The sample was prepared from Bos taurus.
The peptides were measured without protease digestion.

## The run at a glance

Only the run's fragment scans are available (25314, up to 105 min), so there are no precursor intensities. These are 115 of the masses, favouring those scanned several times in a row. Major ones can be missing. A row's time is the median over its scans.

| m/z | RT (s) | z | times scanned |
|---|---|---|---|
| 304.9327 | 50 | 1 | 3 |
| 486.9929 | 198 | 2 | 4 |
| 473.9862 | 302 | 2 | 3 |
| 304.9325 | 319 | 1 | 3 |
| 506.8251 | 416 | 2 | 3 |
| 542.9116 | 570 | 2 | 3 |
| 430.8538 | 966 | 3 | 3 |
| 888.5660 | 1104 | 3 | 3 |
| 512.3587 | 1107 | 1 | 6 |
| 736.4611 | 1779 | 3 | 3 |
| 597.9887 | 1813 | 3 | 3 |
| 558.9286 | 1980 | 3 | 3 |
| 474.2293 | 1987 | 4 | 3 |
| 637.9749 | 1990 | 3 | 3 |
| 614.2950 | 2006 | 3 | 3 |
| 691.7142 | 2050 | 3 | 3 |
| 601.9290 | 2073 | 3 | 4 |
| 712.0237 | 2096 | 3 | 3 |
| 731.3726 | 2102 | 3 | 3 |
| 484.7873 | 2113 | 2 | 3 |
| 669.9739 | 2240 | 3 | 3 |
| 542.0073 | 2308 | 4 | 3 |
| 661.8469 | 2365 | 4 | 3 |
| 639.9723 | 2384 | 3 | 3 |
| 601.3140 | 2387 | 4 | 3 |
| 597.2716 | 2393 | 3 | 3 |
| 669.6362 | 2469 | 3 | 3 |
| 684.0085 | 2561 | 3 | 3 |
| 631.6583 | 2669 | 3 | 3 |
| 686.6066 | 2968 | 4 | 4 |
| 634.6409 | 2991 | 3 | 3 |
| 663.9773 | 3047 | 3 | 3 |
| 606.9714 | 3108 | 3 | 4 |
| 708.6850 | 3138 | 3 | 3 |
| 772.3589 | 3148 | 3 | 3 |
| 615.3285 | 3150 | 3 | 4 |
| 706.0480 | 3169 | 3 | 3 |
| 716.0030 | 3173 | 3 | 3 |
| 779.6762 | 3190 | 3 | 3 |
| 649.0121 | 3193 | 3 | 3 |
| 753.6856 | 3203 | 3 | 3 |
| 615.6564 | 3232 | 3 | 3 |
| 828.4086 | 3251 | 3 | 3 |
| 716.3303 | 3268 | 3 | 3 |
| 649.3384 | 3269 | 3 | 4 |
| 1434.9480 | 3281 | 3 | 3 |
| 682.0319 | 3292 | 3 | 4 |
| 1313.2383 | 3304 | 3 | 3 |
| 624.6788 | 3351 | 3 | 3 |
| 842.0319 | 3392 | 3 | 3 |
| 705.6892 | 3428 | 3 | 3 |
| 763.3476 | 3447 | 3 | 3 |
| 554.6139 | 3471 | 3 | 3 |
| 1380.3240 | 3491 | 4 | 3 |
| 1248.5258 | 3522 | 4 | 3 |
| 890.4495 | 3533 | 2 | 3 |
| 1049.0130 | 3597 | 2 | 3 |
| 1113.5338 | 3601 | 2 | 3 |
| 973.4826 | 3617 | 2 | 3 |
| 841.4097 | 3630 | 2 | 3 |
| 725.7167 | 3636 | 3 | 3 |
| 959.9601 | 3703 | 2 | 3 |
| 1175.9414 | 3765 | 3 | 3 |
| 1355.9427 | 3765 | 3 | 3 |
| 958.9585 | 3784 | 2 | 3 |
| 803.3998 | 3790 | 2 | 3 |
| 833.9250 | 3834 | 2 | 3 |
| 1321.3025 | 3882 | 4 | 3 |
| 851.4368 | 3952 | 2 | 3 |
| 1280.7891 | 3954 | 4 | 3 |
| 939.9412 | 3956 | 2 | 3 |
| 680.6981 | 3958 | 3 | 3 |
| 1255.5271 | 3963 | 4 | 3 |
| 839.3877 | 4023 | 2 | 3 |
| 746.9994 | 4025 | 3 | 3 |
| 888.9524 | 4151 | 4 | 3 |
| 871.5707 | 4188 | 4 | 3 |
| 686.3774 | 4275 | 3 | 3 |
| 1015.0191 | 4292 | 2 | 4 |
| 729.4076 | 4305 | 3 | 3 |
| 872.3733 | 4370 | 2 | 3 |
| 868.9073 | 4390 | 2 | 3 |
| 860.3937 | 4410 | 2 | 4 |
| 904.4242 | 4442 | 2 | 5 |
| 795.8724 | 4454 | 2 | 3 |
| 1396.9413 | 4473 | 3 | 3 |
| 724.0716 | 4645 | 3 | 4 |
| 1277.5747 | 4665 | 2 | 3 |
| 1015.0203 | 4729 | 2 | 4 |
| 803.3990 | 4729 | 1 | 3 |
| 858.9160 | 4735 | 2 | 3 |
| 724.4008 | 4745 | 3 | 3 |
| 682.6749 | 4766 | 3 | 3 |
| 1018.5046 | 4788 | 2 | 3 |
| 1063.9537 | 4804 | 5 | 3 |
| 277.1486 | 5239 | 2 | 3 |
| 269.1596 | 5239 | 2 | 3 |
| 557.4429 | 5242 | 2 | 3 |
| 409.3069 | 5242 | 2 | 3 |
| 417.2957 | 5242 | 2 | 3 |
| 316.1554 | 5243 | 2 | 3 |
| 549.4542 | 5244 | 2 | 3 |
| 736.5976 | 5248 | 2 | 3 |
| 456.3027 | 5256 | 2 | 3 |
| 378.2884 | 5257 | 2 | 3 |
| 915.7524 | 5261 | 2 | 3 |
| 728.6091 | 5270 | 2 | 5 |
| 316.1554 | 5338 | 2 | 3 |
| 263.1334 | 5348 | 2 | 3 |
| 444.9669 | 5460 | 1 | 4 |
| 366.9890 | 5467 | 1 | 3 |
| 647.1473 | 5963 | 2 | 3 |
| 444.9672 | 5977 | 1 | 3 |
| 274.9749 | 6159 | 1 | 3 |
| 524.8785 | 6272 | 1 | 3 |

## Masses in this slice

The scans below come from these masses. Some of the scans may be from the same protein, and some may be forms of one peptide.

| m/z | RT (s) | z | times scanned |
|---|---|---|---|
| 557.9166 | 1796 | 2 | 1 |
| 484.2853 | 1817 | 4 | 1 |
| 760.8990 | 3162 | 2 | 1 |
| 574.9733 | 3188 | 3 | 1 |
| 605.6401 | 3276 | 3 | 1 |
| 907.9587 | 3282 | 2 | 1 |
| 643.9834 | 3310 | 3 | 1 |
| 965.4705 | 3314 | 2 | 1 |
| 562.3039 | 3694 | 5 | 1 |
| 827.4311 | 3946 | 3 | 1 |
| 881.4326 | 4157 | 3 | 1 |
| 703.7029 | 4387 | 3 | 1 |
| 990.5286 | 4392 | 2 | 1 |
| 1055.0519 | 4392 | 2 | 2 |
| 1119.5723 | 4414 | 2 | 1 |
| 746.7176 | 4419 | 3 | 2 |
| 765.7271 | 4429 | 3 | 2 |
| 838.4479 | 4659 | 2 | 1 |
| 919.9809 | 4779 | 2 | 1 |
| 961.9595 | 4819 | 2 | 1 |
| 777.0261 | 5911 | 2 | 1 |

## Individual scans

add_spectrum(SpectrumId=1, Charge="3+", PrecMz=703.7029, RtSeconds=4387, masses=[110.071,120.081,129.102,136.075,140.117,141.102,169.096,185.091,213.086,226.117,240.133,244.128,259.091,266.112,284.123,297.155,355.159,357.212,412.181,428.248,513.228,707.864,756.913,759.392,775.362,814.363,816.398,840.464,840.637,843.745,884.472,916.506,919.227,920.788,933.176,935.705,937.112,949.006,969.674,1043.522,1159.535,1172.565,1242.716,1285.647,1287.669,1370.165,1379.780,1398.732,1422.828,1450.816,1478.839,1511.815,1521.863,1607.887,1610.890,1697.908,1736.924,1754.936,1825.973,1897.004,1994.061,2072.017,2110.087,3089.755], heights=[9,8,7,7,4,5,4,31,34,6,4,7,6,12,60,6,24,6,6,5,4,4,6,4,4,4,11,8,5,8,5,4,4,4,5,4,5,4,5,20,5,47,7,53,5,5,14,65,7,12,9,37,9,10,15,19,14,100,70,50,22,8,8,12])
Ions assigned:
513.228  y(4)
816.398  y(6) +RF
1043.522  y(8) +NL
1172.565  y(9) +E
1285.647  y(10) +L
1398.732  y(11) +L
1511.815  y(12) +I
1610.890  y(13) +V
1697.908  y(14) +S
1754.936  y(15) +G
1825.973  y(16) +A
1897.004  y(17) +A
949.006  y(17)^2
1994.061  y(18) +P
213.086  b(2) +DP
284.123  b(3) +A
355.159  b(4) +A
412.181  b(5) +G
259.091  y(2)-H2O
1736.924  y(15)-H2O
266.112  b(3)-H2O
185.091  a(2)
141.102  PA-CO internal
169.096  PA internal
226.117  GSV-H2O internal
240.133  PAA internal
244.128  GSV internal
297.155  PAAG internal
357.212  GSVI internal
110.071  imm H
120.081  imm F
Potential peptides:
  DPAAGSVILLENLRFHVEE (confident)

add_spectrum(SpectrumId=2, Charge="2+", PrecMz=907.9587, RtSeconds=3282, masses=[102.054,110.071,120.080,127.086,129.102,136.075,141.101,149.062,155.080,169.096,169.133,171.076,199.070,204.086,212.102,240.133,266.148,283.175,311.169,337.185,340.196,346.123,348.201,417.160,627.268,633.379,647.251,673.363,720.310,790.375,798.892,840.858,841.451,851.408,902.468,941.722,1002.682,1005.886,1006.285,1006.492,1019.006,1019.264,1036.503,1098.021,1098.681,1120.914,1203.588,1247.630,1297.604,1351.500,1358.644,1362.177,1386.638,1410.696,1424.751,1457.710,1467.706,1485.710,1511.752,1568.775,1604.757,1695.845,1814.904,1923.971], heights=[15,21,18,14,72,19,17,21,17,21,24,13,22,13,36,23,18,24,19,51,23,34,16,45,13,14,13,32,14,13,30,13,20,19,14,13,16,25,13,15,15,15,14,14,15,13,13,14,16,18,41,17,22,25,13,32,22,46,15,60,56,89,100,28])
Ions assigned:
1297.604  y(11)
1467.706  y(13) +GL
1604.757  y(14) +H
851.408  y(15)^2 +P
348.201  b(3) +LPH
1247.630  b(12)
1410.696  b(13) +Y
798.892  b(14)^2 +W
1695.845  b(15) +V
102.054  y(1)-H2O
790.375  b(14)-NH3^2
1814.904  parent
110.071  imm H
136.075  imm Y
Potential peptides:
  LPHGLSIDKDGNYWVT (confident)

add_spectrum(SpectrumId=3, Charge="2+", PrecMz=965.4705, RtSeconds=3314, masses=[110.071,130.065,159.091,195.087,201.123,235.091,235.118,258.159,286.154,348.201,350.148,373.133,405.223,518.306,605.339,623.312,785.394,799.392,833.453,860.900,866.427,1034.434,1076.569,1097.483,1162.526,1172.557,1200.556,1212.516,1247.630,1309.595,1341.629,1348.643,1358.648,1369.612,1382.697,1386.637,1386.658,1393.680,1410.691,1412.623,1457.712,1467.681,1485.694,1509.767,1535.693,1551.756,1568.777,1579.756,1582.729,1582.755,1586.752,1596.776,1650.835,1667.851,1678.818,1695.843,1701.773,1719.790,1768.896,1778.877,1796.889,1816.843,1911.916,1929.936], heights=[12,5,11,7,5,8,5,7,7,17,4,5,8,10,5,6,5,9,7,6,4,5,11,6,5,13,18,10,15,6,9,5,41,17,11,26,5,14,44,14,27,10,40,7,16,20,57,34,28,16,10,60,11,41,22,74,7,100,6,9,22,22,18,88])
Compared with scan 2, the neutral mass is about 115.02 Da heavier. Shared peaks include scan 2's b(3), b(12), b(13) and b(15). Shifted by that mass: that scan's y(11) to 1412.623 (y(12) here), y(13) to 1582.729 (y(14) here), y(14) to 1719.790 (y(15) here).
Ions assigned:
235.091  y(2) +TD
1097.483  y(9)
1212.516  y(10) +D
1412.623  y(12) +SI
1582.729  y(14) +GL
1719.790  y(15) +H
1816.843  y(16) +P
348.201  b(3) +LPH
405.223  b(4) +G
518.306  b(5) +L
605.339  b(6) +S
833.453  b(8) +ID
1076.569  b(10) +KD
1247.630  b(12) +GN
1410.691  b(13) +Y
1596.776  b(14) +W
1695.843  b(15) +V
1796.889  b(16) +T
1701.773  y(15)-H2O
1393.680  b(13)-NH3
1579.756  b(14)-NH3
1678.818  b(15)-NH3
1778.877  b(16)-H2O
1382.697  a(13)
1568.777  a(14)
1667.851  a(15)
1768.896  a(16)
1929.936  parent
195.087  HG internal
201.123  LS internal
235.118  PH internal
258.159  WV-CO internal
286.154  WV internal
350.148  YW internal
110.071  imm H
159.091  imm W
Potential peptides:
  LPHGLSIDKDGNYWVTD (confident)

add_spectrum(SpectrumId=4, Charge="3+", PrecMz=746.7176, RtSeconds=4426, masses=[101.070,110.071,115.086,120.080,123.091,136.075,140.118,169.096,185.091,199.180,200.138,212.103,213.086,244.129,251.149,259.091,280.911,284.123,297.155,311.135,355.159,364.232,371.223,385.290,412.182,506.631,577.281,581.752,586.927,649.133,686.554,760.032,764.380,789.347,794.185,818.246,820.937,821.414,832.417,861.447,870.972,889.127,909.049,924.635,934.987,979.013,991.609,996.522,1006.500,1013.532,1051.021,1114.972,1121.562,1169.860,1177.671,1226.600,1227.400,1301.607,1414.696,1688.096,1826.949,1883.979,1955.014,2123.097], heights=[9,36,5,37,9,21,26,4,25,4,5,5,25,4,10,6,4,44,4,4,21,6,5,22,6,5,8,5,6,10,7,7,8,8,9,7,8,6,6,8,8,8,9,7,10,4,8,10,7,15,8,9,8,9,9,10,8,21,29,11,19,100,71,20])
Relative to scan 1, this peptide measures about 129.04 Da heavier. Recurring here: scan 1's b(2), b(3), b(4) and b(5). Shifted by that mass: that scan's y(9) to 1301.607 (y(10) here), y(10) to 1414.696 (y(11) here), y(14) to 1826.949 (y(15) here), y(15) to 1883.979 (y(16) here), y(16) to 1955.014 (y(17) here).
Ions assigned:
789.347  y(6)
1301.607  y(10)
1414.696  y(11) +L
764.380  y(12)^2 +L
820.937  y(13)^2 +I
1826.949  y(15) +SV
1883.979  y(16) +G
1955.014  y(17) +A
1013.532  y(18)^2 +A
2123.097  y(19) +P
213.086  b(2) +DP
284.123  b(3) +A
355.159  b(4) +A
412.182  b(5) +G
259.091  y(2)-H2O
185.091  a(2)
169.096  PA internal
244.129  GSV internal
297.155  PAAG internal
110.071  imm H
120.080  imm F
Potential peptides:
  DPAAGSVILLENLRFHVEEE (confident)

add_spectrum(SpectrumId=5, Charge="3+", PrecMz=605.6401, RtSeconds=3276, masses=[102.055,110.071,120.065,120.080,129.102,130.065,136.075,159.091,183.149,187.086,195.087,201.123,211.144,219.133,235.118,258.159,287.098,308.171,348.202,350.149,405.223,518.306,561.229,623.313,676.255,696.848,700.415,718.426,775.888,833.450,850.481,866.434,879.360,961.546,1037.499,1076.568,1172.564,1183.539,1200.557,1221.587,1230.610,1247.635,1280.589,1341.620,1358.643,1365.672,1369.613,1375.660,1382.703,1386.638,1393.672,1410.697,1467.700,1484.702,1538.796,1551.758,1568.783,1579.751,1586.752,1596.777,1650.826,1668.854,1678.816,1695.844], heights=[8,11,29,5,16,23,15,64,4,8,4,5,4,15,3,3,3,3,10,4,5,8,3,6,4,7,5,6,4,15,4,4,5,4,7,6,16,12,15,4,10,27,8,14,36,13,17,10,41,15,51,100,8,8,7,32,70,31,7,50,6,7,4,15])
Same neutral mass as scan 2, at another charge and at about the same time. Recurring here: that scan's b(3), b(12), b(13), b(15) and y(13).
Ions assigned:
120.065  y(1) +T
219.133  y(2) +V
1467.700  y(13)
211.144  b(2) +LP
348.202  b(3) +H
405.223  b(4) +G
518.306  b(5) +L
718.426  b(7) +SI
833.450  b(8) +D
961.546  b(9) +K
1076.568  b(10) +D
1247.635  b(12) +GN
1410.697  b(13) +Y
1596.777  b(14) +W
1695.844  b(15) +V
102.055  y(1)-H2O
201.123  y(2)-H2O
1586.752  y(14)-H2O
700.415  b(7)-H2O
1230.610  b(12)-NH3
1393.672  b(13)-NH3
696.848  b(13)-H2O^2
1579.751  b(14)-NH3
1678.816  b(15)-NH3
183.149  a(2)
1382.703  a(13)
1568.783  a(14)
195.087  HG internal
235.118  PH internal
287.098  DGN internal
308.171  HGL internal
350.149  YW internal
110.071  imm H
136.075  imm Y
159.091  imm W
Potential peptides:
  LPHGLSIDKDGNYWVT (confident)

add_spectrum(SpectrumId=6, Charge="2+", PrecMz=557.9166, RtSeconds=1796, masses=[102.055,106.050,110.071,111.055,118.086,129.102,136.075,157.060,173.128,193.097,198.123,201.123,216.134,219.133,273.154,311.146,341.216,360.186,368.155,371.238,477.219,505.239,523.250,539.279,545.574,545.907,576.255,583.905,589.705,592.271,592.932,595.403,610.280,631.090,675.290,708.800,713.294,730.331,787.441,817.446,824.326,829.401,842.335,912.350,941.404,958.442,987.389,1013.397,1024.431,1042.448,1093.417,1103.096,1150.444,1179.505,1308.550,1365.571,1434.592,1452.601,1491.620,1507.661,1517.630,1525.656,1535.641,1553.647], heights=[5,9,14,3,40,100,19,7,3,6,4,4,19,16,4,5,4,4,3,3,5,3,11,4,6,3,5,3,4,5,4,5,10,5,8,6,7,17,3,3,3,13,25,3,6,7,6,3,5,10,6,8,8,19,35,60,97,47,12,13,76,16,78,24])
Ions assigned: -
Potential peptides: no reliable match

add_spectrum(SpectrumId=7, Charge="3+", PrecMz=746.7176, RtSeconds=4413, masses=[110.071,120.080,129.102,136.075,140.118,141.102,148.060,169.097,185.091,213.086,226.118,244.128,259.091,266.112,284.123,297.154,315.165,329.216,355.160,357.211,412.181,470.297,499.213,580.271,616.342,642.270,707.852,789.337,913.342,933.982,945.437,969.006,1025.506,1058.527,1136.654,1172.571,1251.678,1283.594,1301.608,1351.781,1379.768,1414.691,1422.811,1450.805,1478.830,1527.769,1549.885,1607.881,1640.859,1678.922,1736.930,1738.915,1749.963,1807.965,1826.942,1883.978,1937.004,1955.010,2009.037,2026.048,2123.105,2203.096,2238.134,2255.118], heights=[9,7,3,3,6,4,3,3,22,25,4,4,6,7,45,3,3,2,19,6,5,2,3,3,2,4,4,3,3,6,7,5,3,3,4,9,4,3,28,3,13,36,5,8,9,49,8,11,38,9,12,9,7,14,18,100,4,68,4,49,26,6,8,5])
Same precursor as scan 4 and at about the same time. The peaks in common include that scan's b(5), y(6), y(10), y(11), y(15), y(16), y(17) and y(19).
Ions assigned:
148.060  y(1) +E
642.270  y(5)
789.337  y(6) +F
945.437  y(7) +R
1058.527  y(8) +L
1172.571  y(9) +N
1301.608  y(10) +E
1414.691  y(11) +L
707.852  y(11)^2
1527.769  y(12) +L
1640.859  y(13) +I
1826.942  y(15) +SV
1883.978  y(16) +G
1955.010  y(17) +A
2026.048  y(18) +A
2123.105  y(19) +P
213.086  b(2) +DP
284.123  b(3) +A
355.160  b(4) +A
412.181  b(5) +G
499.213  b(6) +S
259.091  y(2)-H2O
1283.594  y(10)-H2O
933.982  y(16)-NH3^2
1937.004  y(17)-H2O
969.006  y(17)-H2O^2
2009.037  y(18)-NH3
266.112  b(3)-H2O
580.271  b(7)-H2O
185.091  a(2)
2238.134  parent
141.102  PA-CO internal
169.097  PA internal
226.118  GSV-H2O internal
244.128  GSV internal
297.154  PAAG internal
315.165  AGSV internal
357.211  GSVI internal
110.071  imm H
120.080  imm F
Potential peptides:
  DPAAGSVILLENLRFHVEEE (confident)

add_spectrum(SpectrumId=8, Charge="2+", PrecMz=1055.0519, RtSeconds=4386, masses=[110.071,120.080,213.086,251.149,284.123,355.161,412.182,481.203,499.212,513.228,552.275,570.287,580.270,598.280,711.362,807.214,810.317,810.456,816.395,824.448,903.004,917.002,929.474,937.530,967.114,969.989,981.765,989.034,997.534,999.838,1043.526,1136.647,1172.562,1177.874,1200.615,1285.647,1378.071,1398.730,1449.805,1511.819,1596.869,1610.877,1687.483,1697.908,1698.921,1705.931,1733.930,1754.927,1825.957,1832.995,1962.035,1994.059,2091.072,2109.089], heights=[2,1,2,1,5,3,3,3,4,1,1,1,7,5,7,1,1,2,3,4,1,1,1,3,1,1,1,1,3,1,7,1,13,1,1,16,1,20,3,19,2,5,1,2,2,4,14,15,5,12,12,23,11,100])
The same neutral mass as scan 1, in a different charge state and at about the same time. The peaks in common include scan 1's y(10), y(11), y(12), y(13), y(14), y(15), y(16) and y(18).
Ions assigned:
513.228  y(4)
816.395  y(6) +RF
929.474  y(7) +L
1043.526  y(8) +N
1172.562  y(9) +E
1285.647  y(10) +L
1398.730  y(11) +L
1511.819  y(12) +I
1610.877  y(13) +V
1697.908  y(14) +S
1754.927  y(15) +G
1825.957  y(16) +A
1994.059  y(18) +PA
997.534  y(18)^2
213.086  b(2) +DP
284.123  b(3) +A
355.161  b(4) +A
412.182  b(5) +G
499.212  b(6) +S
598.280  b(7) +V
711.362  b(8) +I
824.448  b(9) +L
937.530  b(10) +L
1449.805  b(14)
1596.869  b(15) +F
1733.930  b(16) +H
1832.995  b(17) +V
917.002  b(17)^2
1962.035  b(18) +E
481.203  b(6)-H2O
580.270  b(7)-H2O
570.287  a(7)
1705.931  a(16)
2109.089  parent
110.071  imm H
120.080  imm F
1698.921  y(14)+i
Potential peptides:
  DPAAGSVILLENLRFHVEE (confident)

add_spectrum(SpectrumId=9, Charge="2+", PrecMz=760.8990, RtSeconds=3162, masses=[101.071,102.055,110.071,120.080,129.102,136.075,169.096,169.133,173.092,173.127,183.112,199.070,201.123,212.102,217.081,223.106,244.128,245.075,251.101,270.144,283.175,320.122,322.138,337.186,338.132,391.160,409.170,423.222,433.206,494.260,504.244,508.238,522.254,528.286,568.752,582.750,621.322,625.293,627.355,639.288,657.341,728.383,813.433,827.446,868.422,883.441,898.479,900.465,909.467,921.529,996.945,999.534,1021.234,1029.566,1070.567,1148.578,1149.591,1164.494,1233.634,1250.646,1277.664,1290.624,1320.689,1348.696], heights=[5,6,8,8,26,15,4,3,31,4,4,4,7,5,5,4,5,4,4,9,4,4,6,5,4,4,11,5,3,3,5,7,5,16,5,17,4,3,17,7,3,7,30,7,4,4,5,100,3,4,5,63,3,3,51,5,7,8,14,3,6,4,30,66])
Ions assigned:
173.092  y(2) +PG
244.128  y(3) +A
528.286  y(5) +RQ
627.355  y(6) +V
813.433  y(7) +W
900.465  y(8) +S
999.534  y(9) +V
1070.567  y(10) +A
1233.634  y(11) +Y
201.123  b(2) +LS
522.254  b(5) +SYA
621.322  b(6) +V
1149.591  b(10)
1277.664  b(11) +Q
1348.696  b(12) +A
883.441  y(8)-NH3
183.112  b(2)-H2O
270.144  b(3)-H2O
433.206  b(4)-H2O
504.244  b(5)-H2O
173.127  a(2)
494.260  a(5)
169.096  AP internal
223.106  SY-CO internal
251.101  SY internal
320.122  SSY-H2O internal
322.138  SYA internal
338.132  SSY internal
409.170  SSYA internal
101.071  imm Q
136.075  imm Y
Potential peptides:
  LSSYAVSWVRQAPG (confident)

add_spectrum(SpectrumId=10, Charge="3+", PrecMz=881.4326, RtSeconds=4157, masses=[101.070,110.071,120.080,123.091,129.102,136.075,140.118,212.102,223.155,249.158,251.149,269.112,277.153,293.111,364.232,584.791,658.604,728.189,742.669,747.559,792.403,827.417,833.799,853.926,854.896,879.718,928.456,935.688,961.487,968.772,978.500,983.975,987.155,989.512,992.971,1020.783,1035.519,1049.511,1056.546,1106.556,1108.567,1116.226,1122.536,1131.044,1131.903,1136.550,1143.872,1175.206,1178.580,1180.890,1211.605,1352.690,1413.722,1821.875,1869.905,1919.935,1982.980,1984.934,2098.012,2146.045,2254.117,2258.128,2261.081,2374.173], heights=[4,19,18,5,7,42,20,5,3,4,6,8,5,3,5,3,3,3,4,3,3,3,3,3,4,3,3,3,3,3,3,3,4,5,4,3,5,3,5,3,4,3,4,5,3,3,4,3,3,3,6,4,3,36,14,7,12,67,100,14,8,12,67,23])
Ions assigned:
269.112  y(2) +YS
1049.511  y(8)
854.896  b(15)^2
1821.875  b(16) +L
1984.934  b(17) +Y
992.971  b(17)^2
2098.012  b(18) +L
2261.081  b(19) +Y
1131.044  b(19)^2
2374.173  b(20) +L
983.975  b(17)-H2O^2
1122.536  b(19)-NH3^2
1178.580  b(20)-H2O^2
249.158  LY-CO internal
277.153  LY internal
101.070  imm Q
110.071  imm H
120.080  imm F
136.075  imm Y
Potential peptides:
  DPSEKDHPKFQNVADLYLYLYS (fairly confident)

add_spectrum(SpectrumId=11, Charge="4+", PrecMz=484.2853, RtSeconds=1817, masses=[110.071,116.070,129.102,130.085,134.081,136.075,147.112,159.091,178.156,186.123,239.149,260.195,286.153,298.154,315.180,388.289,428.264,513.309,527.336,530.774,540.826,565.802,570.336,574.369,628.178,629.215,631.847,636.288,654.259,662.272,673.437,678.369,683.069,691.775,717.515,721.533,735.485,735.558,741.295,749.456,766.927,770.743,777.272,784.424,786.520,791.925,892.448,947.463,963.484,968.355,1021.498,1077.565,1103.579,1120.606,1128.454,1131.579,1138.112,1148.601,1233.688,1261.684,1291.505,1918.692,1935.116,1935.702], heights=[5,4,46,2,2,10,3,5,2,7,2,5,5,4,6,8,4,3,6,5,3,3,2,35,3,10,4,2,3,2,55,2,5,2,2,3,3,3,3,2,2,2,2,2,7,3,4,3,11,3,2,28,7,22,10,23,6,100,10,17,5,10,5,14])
Ions assigned:
147.112  y(1) +K
260.195  y(2) +I
388.289  y(3) +K
574.369  y(4) +W
673.437  y(5) +V
786.520  y(6) +I
186.123  b(2) +GK
1077.565  b(10)
1148.601  b(11) +A
1261.684  b(12) +I
129.102  y(1)-H2O
130.085  y(1)-NH3
766.927  y(13)-NH3^2
239.149  b(3)-H2O
530.774  b(10)-NH3^2
1131.579  b(11)-NH3
565.802  b(11)-H2O^2
1120.606  a(11)
1233.688  a(12)
286.153  VW internal
315.180  WK internal
428.264  WKI internal
136.075  imm Y
159.091  imm W
Potential peptides:
  GKAKYKASENAIVWKIK (confident)

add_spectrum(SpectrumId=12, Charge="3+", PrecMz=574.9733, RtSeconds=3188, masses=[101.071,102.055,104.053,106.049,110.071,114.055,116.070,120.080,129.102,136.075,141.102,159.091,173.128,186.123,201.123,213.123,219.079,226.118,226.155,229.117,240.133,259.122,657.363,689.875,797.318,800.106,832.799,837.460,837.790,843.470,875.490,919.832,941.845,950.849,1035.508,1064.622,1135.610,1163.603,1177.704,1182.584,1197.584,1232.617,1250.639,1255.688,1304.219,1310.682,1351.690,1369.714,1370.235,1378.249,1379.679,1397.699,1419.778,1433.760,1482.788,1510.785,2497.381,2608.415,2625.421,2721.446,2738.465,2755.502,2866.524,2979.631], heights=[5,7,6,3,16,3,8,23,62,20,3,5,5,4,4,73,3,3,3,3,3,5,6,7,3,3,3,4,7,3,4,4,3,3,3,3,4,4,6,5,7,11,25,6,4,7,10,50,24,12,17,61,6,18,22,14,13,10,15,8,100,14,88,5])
Ions assigned:
116.070  y(1) +P
213.123  y(2) +P
201.123  b(2) +LS
1163.603  b(10)
1250.639  b(11) +S
1397.699  b(12) +F
1510.785  b(13) +I
1232.617  b(11)-H2O
173.128  a(2)
1135.610  a(10)
1369.714  a(12)
1482.788  a(13)
102.055  imm E
120.080  imm F
Potential peptides:
  LSKFDSERSISFIPP (fairly confident)

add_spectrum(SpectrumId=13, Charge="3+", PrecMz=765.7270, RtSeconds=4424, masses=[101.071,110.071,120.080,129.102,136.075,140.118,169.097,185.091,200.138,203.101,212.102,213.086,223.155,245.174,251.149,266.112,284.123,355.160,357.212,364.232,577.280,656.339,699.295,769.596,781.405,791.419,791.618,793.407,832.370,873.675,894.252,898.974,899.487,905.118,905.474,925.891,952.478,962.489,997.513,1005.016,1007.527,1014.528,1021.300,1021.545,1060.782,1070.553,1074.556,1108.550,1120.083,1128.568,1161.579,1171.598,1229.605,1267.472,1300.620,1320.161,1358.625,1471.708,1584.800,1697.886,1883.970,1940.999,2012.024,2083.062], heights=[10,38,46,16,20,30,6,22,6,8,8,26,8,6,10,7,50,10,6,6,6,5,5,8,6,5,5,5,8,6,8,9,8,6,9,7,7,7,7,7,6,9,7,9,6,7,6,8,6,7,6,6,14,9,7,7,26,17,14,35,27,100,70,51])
Relative to scan 4, the neutral mass is about 57.03 Da heavier. Recurring here: scan 4's b(2), b(3) and b(4). Moved by the same mass: scan 4's y(10) to 1358.625 (y(11) here), y(11) to 1471.708 (y(12) here), y(15) to 1883.970 (y(16) here), y(16) to 1940.999 (y(17) here), y(17) to 2012.024 (y(18) here).
Ions assigned:
699.295  y(6)
1229.605  y(10)
1358.625  y(11) +E
1471.708  y(12) +L
1584.800  y(13) +L
1697.886  y(14) +I
898.974  y(15)^2 +V
1883.970  y(16) +S
1940.999  y(17) +G
2012.024  y(18) +A
2083.062  y(19) +A
213.086  b(2) +DP
284.123  b(3) +A
355.160  b(4) +A
962.489  y(17)-NH3^2
997.513  y(18)-H2O^2
266.112  b(3)-H2O
185.091  a(2)
169.097  PA internal
357.212  GSVI internal
110.071  imm H
120.080  imm F
Potential peptides:
  DPAAGSVILLENLRFHVEEEG (confident)

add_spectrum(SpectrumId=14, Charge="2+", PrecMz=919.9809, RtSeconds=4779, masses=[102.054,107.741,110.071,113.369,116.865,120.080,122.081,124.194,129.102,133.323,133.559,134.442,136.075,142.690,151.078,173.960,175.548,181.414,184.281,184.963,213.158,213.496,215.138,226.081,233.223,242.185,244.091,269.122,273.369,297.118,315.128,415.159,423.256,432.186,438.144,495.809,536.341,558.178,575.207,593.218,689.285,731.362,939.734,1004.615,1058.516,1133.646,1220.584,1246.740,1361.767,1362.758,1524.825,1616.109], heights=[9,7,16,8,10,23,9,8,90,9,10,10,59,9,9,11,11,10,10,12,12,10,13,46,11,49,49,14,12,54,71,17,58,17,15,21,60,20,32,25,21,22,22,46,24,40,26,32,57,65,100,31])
Ions assigned:
423.256  y(3) +KLY
536.341  y(4) +L
1004.615  y(9)
1133.646  y(10) +E
1246.740  y(11) +L
1361.767  y(12) +D
1524.825  y(13) +Y
244.091  b(2) +EN
315.128  b(3) +A
593.218  b(5) +YD
226.081  b(2)-H2O
297.118  b(3)-H2O
575.207  b(5)-H2O
689.285  b(6)-NH3
102.054  a(1)
213.158  VL internal
242.185  LK internal
136.075  imm Y
1362.758  y(12)+i
Potential peptides:
  ENAYDLEANLAVLKLY (confident)

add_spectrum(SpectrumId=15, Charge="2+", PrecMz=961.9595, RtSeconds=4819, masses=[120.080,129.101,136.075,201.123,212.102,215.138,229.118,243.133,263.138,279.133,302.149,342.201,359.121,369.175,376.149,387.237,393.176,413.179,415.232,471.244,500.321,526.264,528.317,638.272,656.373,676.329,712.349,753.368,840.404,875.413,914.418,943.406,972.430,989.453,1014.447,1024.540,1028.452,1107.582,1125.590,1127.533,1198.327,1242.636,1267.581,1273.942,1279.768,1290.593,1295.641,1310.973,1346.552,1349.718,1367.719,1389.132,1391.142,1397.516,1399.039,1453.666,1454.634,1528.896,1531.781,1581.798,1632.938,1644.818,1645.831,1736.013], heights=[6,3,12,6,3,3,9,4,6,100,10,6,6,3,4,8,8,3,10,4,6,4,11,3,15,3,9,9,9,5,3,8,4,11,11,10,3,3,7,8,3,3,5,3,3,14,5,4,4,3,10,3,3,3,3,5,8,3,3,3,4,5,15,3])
Ions assigned:
263.138  y(2) +PF
753.368  y(7)
840.404  y(8) +S
943.406  y(9) +C
1014.447  y(10) +A
1127.533  y(11) +L
1290.593  y(12) +Y
1453.666  y(13) +Y
229.118  b(2) +DI
342.201  b(3) +L
1267.581  b(11)
201.123  a(2)
120.080  imm F
136.075  imm Y
Potential peptides:
  DILQYYLACSPHAANPF (confident)
Likely co-fragmented peptide: GPFLIQPDGVTLEYNPY, 2+, precursor 961.98. Ions: y(2) 279.133, b(3) 302.149, y(3) 393.176, b(4) 415.232, b(5) 528.317, b(6) 656.373, b(10) 1024.540, b(11) 1125.590, b(13) 1367.719, b(15) 1644.818

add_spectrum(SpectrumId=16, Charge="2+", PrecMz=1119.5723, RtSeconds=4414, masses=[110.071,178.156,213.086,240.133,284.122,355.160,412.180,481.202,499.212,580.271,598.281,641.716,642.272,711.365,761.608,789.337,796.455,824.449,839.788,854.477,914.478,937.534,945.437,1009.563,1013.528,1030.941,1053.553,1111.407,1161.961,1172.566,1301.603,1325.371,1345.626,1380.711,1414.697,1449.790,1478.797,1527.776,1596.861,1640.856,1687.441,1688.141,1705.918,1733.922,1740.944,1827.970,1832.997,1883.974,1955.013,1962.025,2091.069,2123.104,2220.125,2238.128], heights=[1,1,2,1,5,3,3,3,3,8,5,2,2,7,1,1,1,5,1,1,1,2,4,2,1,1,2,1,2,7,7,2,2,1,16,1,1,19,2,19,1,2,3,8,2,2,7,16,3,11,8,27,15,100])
Same neutral mass as scan 4, in a different charge state and at about the same time. The peaks in common include scan 4's b(5), y(6), y(10), y(11), y(16), y(17), y(18)^2 and y(19).
Ions assigned:
642.272  y(5)
789.337  y(6) +F
945.437  y(7) +R
1172.566  y(9) +NL
1301.603  y(10) +E
1414.697  y(11) +L
1527.776  y(12) +L
1640.856  y(13) +I
1883.974  y(16) +GSV
1955.013  y(17) +A
1013.528  y(18)^2 +A
2123.104  y(19) +P
213.086  b(2) +DP
284.122  b(3) +A
355.160  b(4) +A
412.180  b(5) +G
499.212  b(6) +S
598.281  b(7) +V
711.365  b(8) +I
824.449  b(9) +L
937.534  b(10) +L
1449.790  b(14)
1596.861  b(15) +F
1733.922  b(16) +H
1832.997  b(17) +V
1962.025  b(18) +E
2091.069  b(19) +E
1053.553  y(19)-NH3^2
481.202  b(6)-H2O
580.271  b(7)-H2O
796.455  a(9)
1705.918  a(16)
2238.128  parent
240.133  PAA internal
110.071  imm H
Potential peptides:
  DPAAGSVILLENLRFHVEEE (confident)

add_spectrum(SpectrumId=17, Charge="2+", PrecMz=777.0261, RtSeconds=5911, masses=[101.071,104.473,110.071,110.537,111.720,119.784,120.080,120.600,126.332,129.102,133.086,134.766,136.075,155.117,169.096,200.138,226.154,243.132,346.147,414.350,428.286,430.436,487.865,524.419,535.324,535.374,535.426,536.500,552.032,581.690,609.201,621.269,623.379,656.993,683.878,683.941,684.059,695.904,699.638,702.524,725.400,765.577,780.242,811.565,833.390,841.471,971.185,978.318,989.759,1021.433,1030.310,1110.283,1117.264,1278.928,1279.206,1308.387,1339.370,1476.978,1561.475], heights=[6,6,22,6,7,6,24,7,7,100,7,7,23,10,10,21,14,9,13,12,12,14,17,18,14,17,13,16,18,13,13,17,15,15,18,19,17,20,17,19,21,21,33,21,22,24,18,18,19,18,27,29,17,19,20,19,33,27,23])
Ions assigned: -
Potential peptides: unknown

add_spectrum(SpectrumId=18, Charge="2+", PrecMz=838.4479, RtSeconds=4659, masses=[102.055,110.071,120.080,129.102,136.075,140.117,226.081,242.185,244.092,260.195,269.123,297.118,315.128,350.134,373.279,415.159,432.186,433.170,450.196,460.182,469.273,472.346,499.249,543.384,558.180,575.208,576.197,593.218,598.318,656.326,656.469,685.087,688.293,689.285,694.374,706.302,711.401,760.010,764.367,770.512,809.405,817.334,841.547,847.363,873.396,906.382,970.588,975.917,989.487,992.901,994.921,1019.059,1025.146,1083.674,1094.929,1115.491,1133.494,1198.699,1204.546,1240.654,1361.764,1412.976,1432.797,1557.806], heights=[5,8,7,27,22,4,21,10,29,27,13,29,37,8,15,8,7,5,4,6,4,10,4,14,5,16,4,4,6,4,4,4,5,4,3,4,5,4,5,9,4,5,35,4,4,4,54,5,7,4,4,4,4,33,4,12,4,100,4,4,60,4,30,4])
Against scan 14, this peptide measures about 163.07 Da lighter. Shared peaks include scan 14's b(2), b(3) and b(5). Moved by the same mass: that scan's y(3) to 260.195 (y(2) here), y(4) to 373.279 (y(3) here), y(9) to 841.547 (y(8) here), y(10) to 970.588 (y(9) here), y(11) to 1083.674 (y(10) here).
Ions assigned:
260.195  y(2) +KL
373.279  y(3) +L
472.346  y(4) +V
543.384  y(5) +A
656.469  y(6) +L
770.512  y(7) +N
841.547  y(8) +A
970.588  y(9) +E
1083.674  y(10) +L
1198.699  y(11) +D
1361.764  y(12) +Y
1432.797  y(13) +A
244.092  b(2) +EN
315.128  b(3) +A
593.218  b(5) +YD
706.302  b(6) +L
906.382  b(8) +EA
1204.546  b(11) +NLA
242.185  y(2)-H2O
226.081  b(2)-H2O
297.118  b(3)-H2O
460.182  b(4)-H2O
575.208  b(5)-H2O
576.197  b(5)-NH3
688.293  b(6)-H2O
817.334  b(7)-H2O
1115.491  b(10)-H2O
102.055  a(1)
350.134  AYD internal
136.075  imm Y
Potential peptides:
  ENAYDLEANLAVLKL (confident)

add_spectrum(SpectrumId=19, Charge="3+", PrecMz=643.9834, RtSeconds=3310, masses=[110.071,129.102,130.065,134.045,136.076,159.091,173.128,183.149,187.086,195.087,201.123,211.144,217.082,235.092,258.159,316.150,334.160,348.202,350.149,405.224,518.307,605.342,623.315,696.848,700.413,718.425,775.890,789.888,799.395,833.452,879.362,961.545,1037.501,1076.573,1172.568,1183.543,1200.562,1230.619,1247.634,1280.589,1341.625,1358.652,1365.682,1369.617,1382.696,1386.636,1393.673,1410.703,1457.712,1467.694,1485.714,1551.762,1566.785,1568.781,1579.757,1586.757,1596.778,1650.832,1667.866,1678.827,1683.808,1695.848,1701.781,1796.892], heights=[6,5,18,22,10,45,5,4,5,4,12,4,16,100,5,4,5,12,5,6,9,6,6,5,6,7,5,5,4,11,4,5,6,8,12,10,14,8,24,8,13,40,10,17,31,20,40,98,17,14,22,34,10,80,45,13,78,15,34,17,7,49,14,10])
Same neutral mass as scan 3, at another charge and at about the same time. The peaks in common include scan 3's b(8), b(10), b(12), b(13), b(14), b(15), b(16) and y(2).
Ions assigned:
134.045  y(1) +D
235.092  y(2) +T
334.160  y(3) +V
211.144  b(2) +LP
348.202  b(3) +H
405.224  b(4) +G
518.307  b(5) +L
605.342  b(6) +S
718.425  b(7) +I
833.452  b(8) +D
961.545  b(9) +K
1076.573  b(10) +D
1247.634  b(12) +GN
1410.703  b(13) +Y
1596.778  b(14) +W
1695.848  b(15) +V
1796.892  b(16) +T
217.082  y(2)-H2O
316.150  y(3)-H2O
1701.781  y(15)-H2O
700.413  b(7)-H2O
1230.619  b(12)-NH3
1393.673  b(13)-NH3
696.848  b(13)-H2O^2
1579.757  b(14)-NH3
789.888  b(14)-H2O^2
1678.827  b(15)-NH3
183.149  a(2)
1382.696  a(13)
1568.781  a(14)
173.128  LS-CO internal
195.087  HG internal
201.123  LS internal
350.149  YW internal
110.071  imm H
136.076  imm Y
159.091  imm W
Potential peptides:
  LPHGLSIDKDGNYWVTD (confident)

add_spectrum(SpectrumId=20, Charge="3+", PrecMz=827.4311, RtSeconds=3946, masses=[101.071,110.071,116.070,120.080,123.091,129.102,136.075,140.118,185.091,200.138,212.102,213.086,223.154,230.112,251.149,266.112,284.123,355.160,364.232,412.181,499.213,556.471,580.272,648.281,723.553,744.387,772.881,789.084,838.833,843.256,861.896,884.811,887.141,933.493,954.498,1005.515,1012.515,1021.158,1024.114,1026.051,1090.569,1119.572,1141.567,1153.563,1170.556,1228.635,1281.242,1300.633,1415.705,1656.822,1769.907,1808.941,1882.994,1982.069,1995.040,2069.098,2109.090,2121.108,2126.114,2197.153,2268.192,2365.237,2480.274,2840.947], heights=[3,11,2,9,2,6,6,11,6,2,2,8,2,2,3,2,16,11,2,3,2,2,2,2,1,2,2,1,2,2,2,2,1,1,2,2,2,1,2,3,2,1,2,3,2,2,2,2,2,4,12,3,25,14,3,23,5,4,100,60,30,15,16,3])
Compared with scan 13, this peptide measures about 185.11 Da heavier. Shared peaks include scan 13's b(2), b(3) and b(4). Shifted by that mass: scan 13's y(12) to 1656.822 (y(14) here), y(13) to 1769.907 (y(15) here), y(14) to 1882.994 (y(16) here), y(16) to 2069.098 (y(18) here), y(17) to 2126.114 (y(19) here).
Ions assigned:
648.281  y(6)
1656.822  y(14)
1769.907  y(15) +L
1882.994  y(16) +I
1982.069  y(17) +V
2069.098  y(18) +S
2126.114  y(19) +G
2197.153  y(20) +A
2268.192  y(21) +A
2365.237  y(22) +P
789.084  y(22)^3
213.086  b(2) +DP
284.123  b(3) +A
355.160  b(4) +A
412.181  b(5) +G
499.213  b(6) +S
1170.556  y(10)-NH3
933.493  y(16)-NH3^2
1026.051  y(18)-H2O^2
2109.090  y(19)-NH3
1090.569  y(20)-NH3^2
266.112  b(3)-H2O
580.272  b(7)-H2O
185.091  a(2)
2480.274  parent
110.071  imm H
120.080  imm F
Potential peptides:
  DPAAGSVILLENLRFHVEEEGKG (fairly confident)

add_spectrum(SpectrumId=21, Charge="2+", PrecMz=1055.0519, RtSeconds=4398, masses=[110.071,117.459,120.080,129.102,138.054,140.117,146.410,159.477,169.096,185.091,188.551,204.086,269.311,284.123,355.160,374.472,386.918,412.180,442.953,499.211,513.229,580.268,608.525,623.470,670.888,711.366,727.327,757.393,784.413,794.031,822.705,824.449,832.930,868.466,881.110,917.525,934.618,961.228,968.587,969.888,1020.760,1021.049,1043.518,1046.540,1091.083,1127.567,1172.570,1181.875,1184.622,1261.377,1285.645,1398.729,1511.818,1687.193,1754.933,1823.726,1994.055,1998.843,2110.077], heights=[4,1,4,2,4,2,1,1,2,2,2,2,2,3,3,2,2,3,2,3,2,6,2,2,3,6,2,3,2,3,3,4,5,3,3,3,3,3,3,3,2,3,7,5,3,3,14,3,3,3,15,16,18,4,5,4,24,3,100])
The same precursor as scan 8 and at about the same time. Recurring here: that scan's y(4), y(8), y(9), y(10), y(11), y(12), y(15) and y(18).
Ions assigned:
513.229  y(4)
1043.518  y(8)
1172.570  y(9) +E
1285.645  y(10) +L
1398.729  y(11) +L
1511.818  y(12) +I
1754.933  y(15) +GSV
1994.055  y(18) +PAA
284.123  b(3) +DPA
355.160  b(4) +A
412.180  b(5) +G
499.211  b(6) +S
711.366  b(8) +VI
824.449  b(9) +L
580.268  b(7)-H2O
185.091  a(2)
1046.540  parent-NH3^2
169.096  PA internal
110.071  imm H
120.080  imm F
Potential peptides:
  DPAAGSVILLENLRFHVEE (confident)

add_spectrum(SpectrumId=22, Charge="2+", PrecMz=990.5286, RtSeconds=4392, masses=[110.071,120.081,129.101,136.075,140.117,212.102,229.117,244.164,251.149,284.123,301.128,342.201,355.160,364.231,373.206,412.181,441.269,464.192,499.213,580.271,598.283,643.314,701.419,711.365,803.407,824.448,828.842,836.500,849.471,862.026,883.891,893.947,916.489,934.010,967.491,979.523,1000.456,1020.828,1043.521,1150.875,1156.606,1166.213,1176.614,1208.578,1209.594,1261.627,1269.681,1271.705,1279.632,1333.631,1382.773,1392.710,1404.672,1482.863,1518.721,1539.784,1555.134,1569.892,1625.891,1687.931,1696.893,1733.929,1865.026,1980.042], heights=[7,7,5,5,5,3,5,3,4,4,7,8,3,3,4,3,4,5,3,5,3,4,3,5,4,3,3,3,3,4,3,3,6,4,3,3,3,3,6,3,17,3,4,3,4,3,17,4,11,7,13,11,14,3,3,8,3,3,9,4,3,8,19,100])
Compared with scan 1, the neutral mass is about 129.04 Da lighter. Shared peaks include scan 1's b(3), b(4) and b(5). Moved by the same mass: that scan's y(9) to 1043.521 (y(8) here), y(10) to 1156.606 (y(9) here), y(11) to 1269.681 (y(10) here), y(12) to 1382.773 (y(11) here), y(15) to 1625.891 (y(14) here).
Ions assigned:
1043.521  y(8)
1156.606  y(9) +L
1269.681  y(10) +L
1382.773  y(11) +I
1625.891  y(14) +GSV
1865.026  y(17) +PAA
284.123  b(3) +DPA
355.160  b(4) +A
412.181  b(5) +G
499.213  b(6) +S
598.283  b(7) +V
711.365  b(8) +I
824.448  b(9) +L
1733.929  b(16)
229.117  y(2)-H2O
580.271  b(7)-H2O
1980.042  parent
110.071  imm H
120.081  imm F
Potential peptides:
  DPAAGSVILLENLRFHVE (confident)

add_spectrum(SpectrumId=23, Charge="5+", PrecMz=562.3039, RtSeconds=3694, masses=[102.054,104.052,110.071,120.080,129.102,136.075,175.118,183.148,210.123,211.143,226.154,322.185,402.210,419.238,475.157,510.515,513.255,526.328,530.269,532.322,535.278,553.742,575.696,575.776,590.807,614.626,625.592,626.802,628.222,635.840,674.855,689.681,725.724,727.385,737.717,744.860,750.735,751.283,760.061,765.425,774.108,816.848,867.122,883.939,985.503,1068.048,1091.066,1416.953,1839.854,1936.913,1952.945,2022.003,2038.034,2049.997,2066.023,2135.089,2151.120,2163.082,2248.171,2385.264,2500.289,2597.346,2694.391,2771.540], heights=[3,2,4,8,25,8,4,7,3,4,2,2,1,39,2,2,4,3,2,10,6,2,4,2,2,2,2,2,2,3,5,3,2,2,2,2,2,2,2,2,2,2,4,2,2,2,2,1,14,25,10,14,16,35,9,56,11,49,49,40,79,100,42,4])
Ions assigned:
175.118  y(1) +R
322.185  y(2) +F
419.238  y(3) +P
210.123  y(3)^2
532.322  y(4) +L
2385.264  y(19)
2500.289  y(20) +D
2597.346  y(21) +P
2694.391  y(22) +P
211.143  b(2) +IP
2049.997  b(17)
2163.082  b(18) +I
402.210  y(3)-NH3
183.148  a(2)
2022.003  a(17)
2135.089  a(18)
530.269  ELMR internal
102.054  imm E
104.052  imm M
120.080  imm F
136.075  imm Y
Potential peptides:
  IPPDGEFELMRYRTTKDIILPFR (fairly confident)

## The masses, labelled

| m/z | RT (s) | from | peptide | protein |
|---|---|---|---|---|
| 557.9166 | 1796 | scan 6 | not assigned | - |
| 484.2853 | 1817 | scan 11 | GKAKYKASENAIVWKIK | AP2M1 |
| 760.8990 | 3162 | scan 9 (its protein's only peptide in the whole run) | LSSYAVSWVRQAPG | Ig-like domain-containing protein (G3N188) (rests on one peptide) |
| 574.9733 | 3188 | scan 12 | LSKFDSERSISFIPP | AP2M1 |
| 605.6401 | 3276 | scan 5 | LPHGLSIDKDGNYWVT | PAM |
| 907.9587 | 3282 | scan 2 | LPHGLSIDKDGNYWVT | PAM |
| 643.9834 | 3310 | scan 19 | LPHGLSIDKDGNYWVTD | PAM |
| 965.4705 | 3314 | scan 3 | LPHGLSIDKDGNYWVTD | PAM |
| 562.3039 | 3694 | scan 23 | IPPDGEFELMRYRTTKDIILPFR | AP2M1 |
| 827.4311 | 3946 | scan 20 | DPAAGSVILLENLRFHVEEEGKG | PGK1 |
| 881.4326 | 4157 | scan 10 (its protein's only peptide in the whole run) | DPSEKDHPKFQNVADLYLYLYS | GARS1 (rests on one peptide) |
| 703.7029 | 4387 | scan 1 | DPAAGSVILLENLRFHVEE | PGK1 |
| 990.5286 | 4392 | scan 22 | DPAAGSVILLENLRFHVE | PGK1 |
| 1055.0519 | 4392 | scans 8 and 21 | DPAAGSVILLENLRFHVEE | PGK1 |
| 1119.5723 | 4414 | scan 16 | DPAAGSVILLENLRFHVEEE | PGK1 |
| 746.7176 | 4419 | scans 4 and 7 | DPAAGSVILLENLRFHVEEE | PGK1 |
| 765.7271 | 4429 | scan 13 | DPAAGSVILLENLRFHVEEEG | PGK1 |
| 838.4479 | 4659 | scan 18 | ENAYDLEANLAVLKL | EIF3K |
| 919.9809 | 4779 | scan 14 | ENAYDLEANLAVLKLY | EIF3K |
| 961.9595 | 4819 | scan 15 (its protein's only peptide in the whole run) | DILQYYLACSPHAANPF | TTYH3 (rests on one peptide) |
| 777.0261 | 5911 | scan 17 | not assigned | - |

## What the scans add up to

- Scans 1, 4, 7, 8, 13, 16, 20, 21 and 22: 5 peptides of Phosphoglycerate kinase 1 (PGK1, Q3T0P6). These scans cover residues 110-132 of its 417 residues.
- Scans 2, 3, 5 and 19: 2 peptides of Peptidyl-glycine alpha-amidating monooxygenase (PAM, P10731). These scans cover residues 580-596 of its 972 residues.
- Scans 11, 12 and 23: 3 peptides of AP-2 complex subunit mu (AP2M1, Q3ZC13). These scans cover residues 254-288 and 340-356 of its 435 residues.
- Scans 14 and 18: 2 peptides of Eukaryotic translation initiation factor 3 subunit K (EIF3K, Q3T0V3). These scans cover residues 39-54 of its 218 residues.